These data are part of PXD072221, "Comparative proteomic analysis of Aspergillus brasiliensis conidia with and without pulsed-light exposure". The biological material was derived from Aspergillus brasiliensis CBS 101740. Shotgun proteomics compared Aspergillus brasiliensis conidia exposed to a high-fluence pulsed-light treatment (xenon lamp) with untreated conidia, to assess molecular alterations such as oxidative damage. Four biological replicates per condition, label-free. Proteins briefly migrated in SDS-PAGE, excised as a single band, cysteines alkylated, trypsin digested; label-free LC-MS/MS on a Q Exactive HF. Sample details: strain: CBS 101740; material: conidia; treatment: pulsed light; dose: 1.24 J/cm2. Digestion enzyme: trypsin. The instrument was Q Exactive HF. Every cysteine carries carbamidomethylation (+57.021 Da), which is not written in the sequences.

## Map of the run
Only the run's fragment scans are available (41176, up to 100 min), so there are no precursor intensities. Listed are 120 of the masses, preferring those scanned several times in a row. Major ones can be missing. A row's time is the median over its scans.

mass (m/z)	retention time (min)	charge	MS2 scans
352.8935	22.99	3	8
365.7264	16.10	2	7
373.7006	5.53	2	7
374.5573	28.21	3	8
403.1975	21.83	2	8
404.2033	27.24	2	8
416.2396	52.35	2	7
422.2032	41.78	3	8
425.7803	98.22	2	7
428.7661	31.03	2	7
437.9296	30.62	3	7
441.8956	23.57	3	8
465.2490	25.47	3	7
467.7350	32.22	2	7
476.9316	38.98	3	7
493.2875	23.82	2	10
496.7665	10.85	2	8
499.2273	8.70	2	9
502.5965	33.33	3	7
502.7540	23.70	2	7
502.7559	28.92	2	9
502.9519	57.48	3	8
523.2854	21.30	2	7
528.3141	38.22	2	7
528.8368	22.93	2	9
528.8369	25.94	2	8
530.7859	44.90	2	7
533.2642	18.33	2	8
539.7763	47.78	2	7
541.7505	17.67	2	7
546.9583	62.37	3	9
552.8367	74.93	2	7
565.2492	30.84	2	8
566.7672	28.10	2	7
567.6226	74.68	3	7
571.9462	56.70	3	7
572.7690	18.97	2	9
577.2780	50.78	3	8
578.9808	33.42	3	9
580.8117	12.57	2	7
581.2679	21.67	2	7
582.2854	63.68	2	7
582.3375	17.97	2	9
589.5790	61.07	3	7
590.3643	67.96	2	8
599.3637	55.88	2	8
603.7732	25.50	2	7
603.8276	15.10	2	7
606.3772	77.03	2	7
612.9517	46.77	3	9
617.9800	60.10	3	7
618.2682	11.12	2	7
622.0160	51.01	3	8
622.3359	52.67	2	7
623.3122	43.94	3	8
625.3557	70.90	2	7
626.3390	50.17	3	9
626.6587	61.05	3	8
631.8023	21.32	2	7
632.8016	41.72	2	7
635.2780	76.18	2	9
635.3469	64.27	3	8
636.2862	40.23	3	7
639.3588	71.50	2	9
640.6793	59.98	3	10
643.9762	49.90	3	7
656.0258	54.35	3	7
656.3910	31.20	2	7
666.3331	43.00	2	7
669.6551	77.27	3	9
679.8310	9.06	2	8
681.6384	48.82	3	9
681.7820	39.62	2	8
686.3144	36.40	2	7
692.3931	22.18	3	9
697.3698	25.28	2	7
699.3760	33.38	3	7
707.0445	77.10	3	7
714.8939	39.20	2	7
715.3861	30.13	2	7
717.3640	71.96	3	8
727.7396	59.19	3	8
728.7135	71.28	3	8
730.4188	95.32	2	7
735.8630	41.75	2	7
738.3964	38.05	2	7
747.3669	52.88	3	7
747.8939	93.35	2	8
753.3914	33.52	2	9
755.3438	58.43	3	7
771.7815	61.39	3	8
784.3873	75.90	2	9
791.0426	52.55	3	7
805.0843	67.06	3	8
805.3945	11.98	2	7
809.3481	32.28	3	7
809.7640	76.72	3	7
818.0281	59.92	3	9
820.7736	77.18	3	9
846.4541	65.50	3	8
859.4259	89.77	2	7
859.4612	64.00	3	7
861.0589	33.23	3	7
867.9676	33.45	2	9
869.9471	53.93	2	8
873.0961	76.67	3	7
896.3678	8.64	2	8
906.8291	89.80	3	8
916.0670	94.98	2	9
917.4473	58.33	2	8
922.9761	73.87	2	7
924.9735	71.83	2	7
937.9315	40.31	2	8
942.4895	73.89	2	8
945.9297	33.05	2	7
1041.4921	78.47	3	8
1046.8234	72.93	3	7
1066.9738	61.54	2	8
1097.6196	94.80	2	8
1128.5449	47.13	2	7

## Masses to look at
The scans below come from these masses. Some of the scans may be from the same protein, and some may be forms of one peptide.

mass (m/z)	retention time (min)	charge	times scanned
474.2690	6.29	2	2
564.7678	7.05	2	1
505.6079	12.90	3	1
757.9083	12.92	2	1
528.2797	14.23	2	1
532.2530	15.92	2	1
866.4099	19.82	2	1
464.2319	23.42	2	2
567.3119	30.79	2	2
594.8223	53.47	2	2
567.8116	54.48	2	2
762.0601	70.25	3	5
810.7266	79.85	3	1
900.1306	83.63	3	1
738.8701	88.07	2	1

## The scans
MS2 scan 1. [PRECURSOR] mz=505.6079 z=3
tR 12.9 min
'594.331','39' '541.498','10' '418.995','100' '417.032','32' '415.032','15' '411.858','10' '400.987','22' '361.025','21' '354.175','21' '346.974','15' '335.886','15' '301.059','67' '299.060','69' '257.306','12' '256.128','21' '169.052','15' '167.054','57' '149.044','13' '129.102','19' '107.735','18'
Ion assignments:
b3+ +TGP 256.128
b6+ +LPQ 594.331
y1-H2O+ 129.102
Suggested sequence: TGPLPQQQAPAAHAK
ID confidence: weak, 60%
From: Uncharacterized protein (ASPBRDRAFT_256920, A0A1L9V2R8), if the peptide is right

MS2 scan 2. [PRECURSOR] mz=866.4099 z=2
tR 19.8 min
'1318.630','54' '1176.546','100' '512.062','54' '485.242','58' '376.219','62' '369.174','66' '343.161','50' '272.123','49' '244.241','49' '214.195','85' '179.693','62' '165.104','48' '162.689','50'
Ion assignments:
y4+ 376.219
y13+ 1176.546
y15+ +AA 1318.630
b3+ +AAE 272.123
b4+ +A 343.161
b6+ +AA 485.242
Suggested sequence: AAEAAAAGADAGSNVEASAK
ID confidence: strong, 90%
From: methionine--tRNA ligase (ASPBRDRAFT_54118, A0A1L9UQX2)

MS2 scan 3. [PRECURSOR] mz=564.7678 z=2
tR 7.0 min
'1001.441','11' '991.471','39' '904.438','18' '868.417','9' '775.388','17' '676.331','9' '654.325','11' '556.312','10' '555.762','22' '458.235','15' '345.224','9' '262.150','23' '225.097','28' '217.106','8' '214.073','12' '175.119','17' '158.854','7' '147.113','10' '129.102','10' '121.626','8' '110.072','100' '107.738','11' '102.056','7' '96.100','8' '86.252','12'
Ion assignments:
y1+ +R 175.119
y3+ +VA 345.224
y6+ +SED 676.331
y7+ +V 775.388
y8+ +E 904.438
y9+ +S 991.471
b2+ +HS 225.097
p-H2O++ 555.762
imm(E) 102.056
imm(H) 110.072
Suggested sequence: HSEVSEDVAR
ID confidence: very strong, 99%
From: Coatomer subunit beta (ASPBRDRAFT_174744, A0A1L9UQ15)

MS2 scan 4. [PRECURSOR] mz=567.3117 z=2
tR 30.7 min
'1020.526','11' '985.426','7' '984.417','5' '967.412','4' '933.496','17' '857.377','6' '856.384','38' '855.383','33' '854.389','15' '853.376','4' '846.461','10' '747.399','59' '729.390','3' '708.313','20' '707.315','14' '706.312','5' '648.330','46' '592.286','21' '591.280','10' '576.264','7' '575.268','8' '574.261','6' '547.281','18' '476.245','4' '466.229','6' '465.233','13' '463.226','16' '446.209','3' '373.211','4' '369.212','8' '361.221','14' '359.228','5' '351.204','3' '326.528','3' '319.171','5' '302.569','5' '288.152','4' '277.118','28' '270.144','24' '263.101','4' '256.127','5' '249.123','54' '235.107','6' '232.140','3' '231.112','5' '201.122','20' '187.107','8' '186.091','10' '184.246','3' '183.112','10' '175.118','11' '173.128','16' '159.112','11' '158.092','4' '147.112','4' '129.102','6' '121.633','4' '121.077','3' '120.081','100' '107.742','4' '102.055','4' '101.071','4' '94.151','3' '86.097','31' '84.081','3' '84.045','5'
Ion assignments:
y1+ +R 175.118
y3+ +VS 361.221
y4+ +D 476.245
y5+ +A 547.281
y6+ +T 648.330
y7+ +V 747.399
y8+ +V 846.461
y9+ +S 933.496
y10+ +S 1020.526
b2+ +LS 201.122
b3+ +S 288.152
y1-NH3+ 158.092
y7-H2O+ 729.390
b2-H2O+ 183.112
b3-H2O+ 270.144
b4-H2O+ 369.212
a2+ 173.128
imm(L/I) 86.097
Suggested sequence: LSSVVTADVSR
ID confidence: very strong, 99%
From: Uncharacterized protein (ASPBRDRAFT_52813, A0A1L9UTF4)

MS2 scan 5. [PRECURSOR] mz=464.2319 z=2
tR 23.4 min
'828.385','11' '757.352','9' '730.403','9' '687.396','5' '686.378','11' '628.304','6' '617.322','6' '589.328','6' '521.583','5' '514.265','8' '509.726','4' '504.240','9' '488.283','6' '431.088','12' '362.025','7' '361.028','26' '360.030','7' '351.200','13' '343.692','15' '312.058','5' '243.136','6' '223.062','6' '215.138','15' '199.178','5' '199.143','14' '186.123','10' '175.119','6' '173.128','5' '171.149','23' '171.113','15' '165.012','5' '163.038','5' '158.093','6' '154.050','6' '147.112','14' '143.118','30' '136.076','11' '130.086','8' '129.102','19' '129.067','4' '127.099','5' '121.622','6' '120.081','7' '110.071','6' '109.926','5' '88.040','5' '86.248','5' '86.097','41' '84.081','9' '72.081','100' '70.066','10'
Ion assignments:
y1+ +K 147.112
y3+ +GF 351.200
y4+ +Y 514.265
y5+ +N 628.304
y6+ +E 757.352
y7+ +A 828.385
b2+ +VA 171.113
y1-H2O+ 129.102
y1-NH3+ 130.086
a2+ 143.118
imm(V) 72.081
imm(K-NH3) 84.081
imm(F) 120.081
imm(Y) 136.076
Suggested sequence: VAENYGFK
ID confidence: very strong, 99%
From: Uncharacterized protein (ASPBRDRAFT_52813, A0A1L9UTF4)

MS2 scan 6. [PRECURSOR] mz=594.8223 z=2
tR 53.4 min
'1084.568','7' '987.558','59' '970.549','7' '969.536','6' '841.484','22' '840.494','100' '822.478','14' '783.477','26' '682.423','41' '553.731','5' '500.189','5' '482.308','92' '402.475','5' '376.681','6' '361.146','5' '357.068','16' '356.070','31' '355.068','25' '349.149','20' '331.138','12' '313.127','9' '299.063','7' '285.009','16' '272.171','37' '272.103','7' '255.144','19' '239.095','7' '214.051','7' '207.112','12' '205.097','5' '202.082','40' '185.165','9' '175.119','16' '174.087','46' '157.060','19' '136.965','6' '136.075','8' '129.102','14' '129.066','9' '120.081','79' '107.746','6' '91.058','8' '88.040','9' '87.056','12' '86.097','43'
Ion assignments:
y1+ +R 175.119
y2+ +P 272.171
y4+ +PI 482.308
y6+ +SL 682.423
y7+ +T 783.477
y8+ +G 840.494
y9+ +F 987.558
b2+ +NS 202.082
b3+ +F 349.149
y2-NH3+ 255.144
y8-H2O+ 822.478
b3-H2O+ 331.138
a1+ 87.056
a2+ 174.087
internal-FG 205.097
imm(L/I) 86.097
imm(F) 120.081
Suggested sequence: NSFGTSLPIPR
ID confidence: very strong, 99%
From: Uncharacterized protein (ASPBRDRAFT_52813, A0A1L9UTF4)

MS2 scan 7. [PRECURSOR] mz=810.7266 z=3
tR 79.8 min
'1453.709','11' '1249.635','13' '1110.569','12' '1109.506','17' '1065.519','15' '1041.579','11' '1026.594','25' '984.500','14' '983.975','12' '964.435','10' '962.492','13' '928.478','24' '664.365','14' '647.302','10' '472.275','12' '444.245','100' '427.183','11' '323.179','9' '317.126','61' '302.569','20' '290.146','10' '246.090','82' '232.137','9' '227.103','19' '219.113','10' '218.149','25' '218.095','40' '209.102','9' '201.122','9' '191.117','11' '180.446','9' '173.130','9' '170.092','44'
Ion assignments:
y2+ +AK 218.149
y4+ +PE 444.245
y9+ 928.478
y10+ +H 1065.519
y12+ +LA 1249.635
y19++ 983.975
b2+ +NM 246.090
b3+ +A 317.126
y2-NH3+ 201.122
a2+ 218.095
internal-AF-CO 191.117
internal-AH 209.102
internal-AF 219.113
internal-PE 227.103
internal-AFA 290.146
Suggested sequence: NMAFAFDIDGVLAHGNEAIPEAK
ID confidence: strong, 90%
From: Uncharacterized protein (ASPBRDRAFT_52813, A0A1L9UTF4)

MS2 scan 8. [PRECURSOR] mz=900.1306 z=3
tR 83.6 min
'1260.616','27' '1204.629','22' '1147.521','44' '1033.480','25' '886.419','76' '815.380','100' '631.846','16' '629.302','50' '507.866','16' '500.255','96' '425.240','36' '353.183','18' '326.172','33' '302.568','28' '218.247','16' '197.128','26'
Ion assignments:
y5+ 500.255
y6+ +E 629.302
y7+ +W 815.380
y8+ +A 886.419
y9+ +F 1033.480
y10+ +N 1147.521
y11+ +I 1260.616
internal-VP 197.128
internal-PVE 326.172
internal-VPVE 425.240
Suggested sequence: GVPVEVVDSLKDTVINFAWEPNGGR
ID confidence: strong, 90%
From: Eukaryotic translation initiation factor 3 subunit B (PRT1, A0A1L9UT52)

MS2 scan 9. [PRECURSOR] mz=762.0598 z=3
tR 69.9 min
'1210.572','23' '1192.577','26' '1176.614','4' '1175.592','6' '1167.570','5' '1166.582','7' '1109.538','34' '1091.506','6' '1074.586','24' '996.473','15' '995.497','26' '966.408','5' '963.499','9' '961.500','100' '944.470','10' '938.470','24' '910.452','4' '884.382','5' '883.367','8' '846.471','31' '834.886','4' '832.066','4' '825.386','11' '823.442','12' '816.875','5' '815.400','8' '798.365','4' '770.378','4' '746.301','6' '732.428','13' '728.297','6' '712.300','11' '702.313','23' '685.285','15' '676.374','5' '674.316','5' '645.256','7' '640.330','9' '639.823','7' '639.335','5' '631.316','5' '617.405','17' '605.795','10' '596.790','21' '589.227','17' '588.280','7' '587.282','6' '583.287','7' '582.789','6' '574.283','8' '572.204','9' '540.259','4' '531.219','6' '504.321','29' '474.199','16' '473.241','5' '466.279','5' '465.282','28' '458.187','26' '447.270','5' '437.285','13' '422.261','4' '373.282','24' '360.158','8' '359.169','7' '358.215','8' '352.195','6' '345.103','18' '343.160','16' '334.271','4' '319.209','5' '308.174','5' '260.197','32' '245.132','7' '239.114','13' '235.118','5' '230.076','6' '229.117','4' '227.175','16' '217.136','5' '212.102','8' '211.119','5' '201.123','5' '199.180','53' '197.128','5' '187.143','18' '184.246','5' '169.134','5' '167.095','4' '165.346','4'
Ion assignments:
y2+ +IK 260.197
y3+ +L 373.282
y3++ 187.143
y4+ +M 504.321
y5+ +I 617.405
y6+ +D 732.428
y7+ +N 846.471
y8+ +D 961.500
y9+ +L 1074.586
b2+ +II 227.175
b4+ +TH 465.282
b6+ +PN 676.374
b7+ +F 823.442
y8-NH3+ 944.470
b4-H2O+ 447.270
b11-NH3+ 1192.577
b11-NH3++ 596.790
b15-NH3++ 825.386
a2+ 199.180
a4+ 437.285
internal-LD-CO 201.123
internal-TH-CO 211.119
internal-PN 212.102
internal-IM-CO 217.136
internal-LD 229.117
internal-DN 230.076
internal-HP 235.118
internal-TH 239.114
internal-IM 245.132
internal-LDN 343.160
internal-DND 345.103
internal-ITH 352.195
internal-IML 358.215
internal-PNF 359.169
internal-DIM 360.158
internal-LDND 458.187
internal-DIML 473.241
internal-NDIM 474.199
Suggested sequence: IITHPNFNGNTLDNDIMLIK selected as M+1
ID confidence: strong, 90%
From: Trypsin (P00761, Sus scrofa), a common contaminant

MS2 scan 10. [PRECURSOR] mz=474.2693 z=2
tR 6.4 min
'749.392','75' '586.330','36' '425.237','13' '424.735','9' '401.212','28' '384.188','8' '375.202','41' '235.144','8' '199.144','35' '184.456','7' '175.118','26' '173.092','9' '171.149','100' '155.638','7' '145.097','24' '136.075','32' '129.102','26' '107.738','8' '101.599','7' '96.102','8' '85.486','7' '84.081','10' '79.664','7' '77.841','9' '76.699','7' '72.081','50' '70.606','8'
Ion assignments:
y1+ +R 175.118
y3+ +PE 401.212
y5+ +GK 586.330
y6+ +Y 749.392
y6++ 375.202
y7++ +V 424.735
b2+ +VV 199.144
y3-NH3+ 384.188
a2+ 171.149
imm(V) 72.081
imm(K-NH3) 84.081
imm(Y) 136.075
Suggested sequence: VVYGKPER
ID confidence: very strong, 99%
From: Uncharacterized protein (ASPBRDRAFT_52813, A0A1L9UTF4)

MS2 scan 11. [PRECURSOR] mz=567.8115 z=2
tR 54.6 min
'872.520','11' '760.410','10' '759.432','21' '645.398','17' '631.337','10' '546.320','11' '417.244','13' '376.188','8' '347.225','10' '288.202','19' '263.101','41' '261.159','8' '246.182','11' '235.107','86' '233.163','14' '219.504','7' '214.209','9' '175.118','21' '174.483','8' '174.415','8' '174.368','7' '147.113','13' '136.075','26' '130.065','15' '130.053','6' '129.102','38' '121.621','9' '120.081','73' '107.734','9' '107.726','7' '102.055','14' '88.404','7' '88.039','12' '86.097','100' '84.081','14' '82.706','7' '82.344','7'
Ion assignments:
y1+ +K 147.113
y2+ +V 246.182
y3+ +T 347.225
y5+ +QA 546.320
y6+ +V 645.398
y7+ +N 759.432
y8+ +L 872.520
b2+ +DF 263.101
b3+ +L 376.188
y1-H2O+ 129.102
a1+ 88.039
a2+ 235.107
internal-FL-CO 233.163
internal-FL 261.159
imm(K-NH3) 84.081
imm(L/I) 86.097
imm(F) 120.081
Suggested sequence: DFLNVQATVK
ID confidence: very strong, 99%
From: Coatomer subunit beta (ASPBRDRAFT_174744, A0A1L9UQ15)

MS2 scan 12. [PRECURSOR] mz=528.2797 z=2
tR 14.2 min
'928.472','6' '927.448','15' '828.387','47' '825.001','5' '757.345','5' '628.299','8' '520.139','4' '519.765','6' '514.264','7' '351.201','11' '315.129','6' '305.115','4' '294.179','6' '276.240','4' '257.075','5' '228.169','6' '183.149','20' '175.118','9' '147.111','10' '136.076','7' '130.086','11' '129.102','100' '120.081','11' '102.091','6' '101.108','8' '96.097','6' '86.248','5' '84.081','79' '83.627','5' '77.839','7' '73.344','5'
Relative to scan 5, this peptide measures about 128.10 Da heavier. Shared peaks include scan 5's y1+, y3+, y4+, y5+, y6+ and y7+.
Ion assignments:
y1+ +K 147.111
y2+ +F 294.179
y3+ +G 351.201
y4+ +Y 514.264
y5+ +N 628.299
y6+ +E 757.345
y7+ +A 828.387
y8+ +V 927.448
b2+ +KV 228.169
y1-H2O+ 129.102
y1-NH3+ 130.086
a1+ 101.108
p-NH3++ 519.765
internal-AEN 315.129
imm(K-NH3) 84.081
imm(F) 120.081
imm(Y) 136.076
Suggested sequence: KVAENYGFK
ID confidence: very strong, 99%
From: Uncharacterized protein (ASPBRDRAFT_52813, A0A1L9UTF4)

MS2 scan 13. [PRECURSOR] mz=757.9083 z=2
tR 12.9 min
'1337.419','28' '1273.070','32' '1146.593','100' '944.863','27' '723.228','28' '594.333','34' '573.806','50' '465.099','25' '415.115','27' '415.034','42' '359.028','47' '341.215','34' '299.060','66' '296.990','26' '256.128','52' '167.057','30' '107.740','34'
Ion assignments:
y11+ 1146.593
y11++ 573.806
b3+ +TGP 256.128
b6+ +LPQ 594.333
Suggested sequence: TGPLPQQQAPAAHAK
ID confidence: weak, 60%
From: Uncharacterized protein (ASPBRDRAFT_256920, A0A1L9V2R8), if the peptide is right

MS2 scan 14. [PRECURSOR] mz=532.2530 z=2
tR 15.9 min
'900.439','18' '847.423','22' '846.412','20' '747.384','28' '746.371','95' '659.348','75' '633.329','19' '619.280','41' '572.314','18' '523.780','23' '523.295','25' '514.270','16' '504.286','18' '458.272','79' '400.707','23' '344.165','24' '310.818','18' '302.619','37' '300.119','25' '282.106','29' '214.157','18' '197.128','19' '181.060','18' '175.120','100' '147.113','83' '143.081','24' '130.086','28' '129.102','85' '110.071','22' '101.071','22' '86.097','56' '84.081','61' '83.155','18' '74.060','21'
Ion assignments:
y1+ +R 175.120
y4+ +PVS 458.272
y5+ +N 572.314
y6+ +S 659.348
y7+ +S 746.371
y8+ +T 847.423
b3-H2O+ 300.119
imm(T) 74.060
Suggested sequence: (ac)-SSTSSNPVSR
ID confidence: very strong, 99%
From: Uncharacterized protein (ASPBRDRAFT_36534, A0A1L9V028)

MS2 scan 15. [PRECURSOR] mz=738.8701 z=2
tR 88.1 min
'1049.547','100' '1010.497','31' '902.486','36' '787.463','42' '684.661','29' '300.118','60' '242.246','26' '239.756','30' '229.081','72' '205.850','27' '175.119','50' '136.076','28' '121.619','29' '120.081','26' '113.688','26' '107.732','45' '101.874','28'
Ion assignments:
y1+ +R 175.119
y7+ 787.463
y8+ +D 902.486
y9+ +F 1049.547
b2+ +(ac)-AD 229.081
b3+ +A 300.118
imm(F) 120.081
Suggested sequence: (ac)-ADAQFDSALDLLR
ID confidence: very strong, 99%
From: F-actin-capping protein subunit beta (ASPBRDRAFT_193635, A0A1L9UTT7)

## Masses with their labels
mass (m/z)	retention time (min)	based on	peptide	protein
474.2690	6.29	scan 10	VVYGKPER	Uncharacterized protein (A0A1L9UTF4)
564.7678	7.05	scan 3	HSEVSEDVAR	Coatomer subunit beta (A0A1L9UQ15)
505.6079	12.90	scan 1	TGPLPQQQAPAAHAK (uncertain)	Uncharacterized protein (A0A1L9V2R8), if the peptide is right
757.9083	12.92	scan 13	TGPLPQQQAPAAHAK (uncertain)	Uncharacterized protein (A0A1L9V2R8), if the peptide is right
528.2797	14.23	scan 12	KVAENYGFK	Uncharacterized protein (A0A1L9UTF4)
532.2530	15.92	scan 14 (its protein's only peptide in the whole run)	(ac)-SSTSSNPVSR	Uncharacterized protein (A0A1L9V028) (rests on one peptide)
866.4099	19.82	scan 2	AAEAAAAGADAGSNVEASAK	methionine--tRNA ligase (A0A1L9UQX2)
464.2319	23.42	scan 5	VAENYGFK	Uncharacterized protein (A0A1L9UTF4)
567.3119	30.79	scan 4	LSSVVTADVSR	Uncharacterized protein (A0A1L9UTF4)
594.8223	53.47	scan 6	NSFGTSLPIPR	Uncharacterized protein (A0A1L9UTF4)
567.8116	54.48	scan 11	DFLNVQATVK	Coatomer subunit beta (A0A1L9UQ15)
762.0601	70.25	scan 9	IITHPNFNGNTLDNDIMLIK selected as M+1	Trypsin (P00761) of Sus scrofa, a contaminant
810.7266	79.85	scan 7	NMAFAFDIDGVLAHGNEAIPEAK	Uncharacterized protein (A0A1L9UTF4)
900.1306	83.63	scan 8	GVPVEVVDSLKDTVINFAWEPNGGR	PRT1
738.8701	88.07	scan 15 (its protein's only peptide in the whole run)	(ac)-ADAQFDSALDLLR	F-actin-capping protein subunit beta (A0A1L9UTT7) (rests on one peptide)

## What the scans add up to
- Scans 3 and 11: 2 peptides of Coatomer subunit beta (ASPBRDRAFT_174744, A0A1L9UQ15). These scans cover residues 580-589 and 789-798 of its 955 residues.
- Scans 4, 5, 6, 7, 10 and 12: 6 peptides of Uncharacterized protein (ASPBRDRAFT_52813, A0A1L9UTF4). These scans cover residues 76-86, 93-103, 123-145, 223-231 and 357-364 of its 476 residues.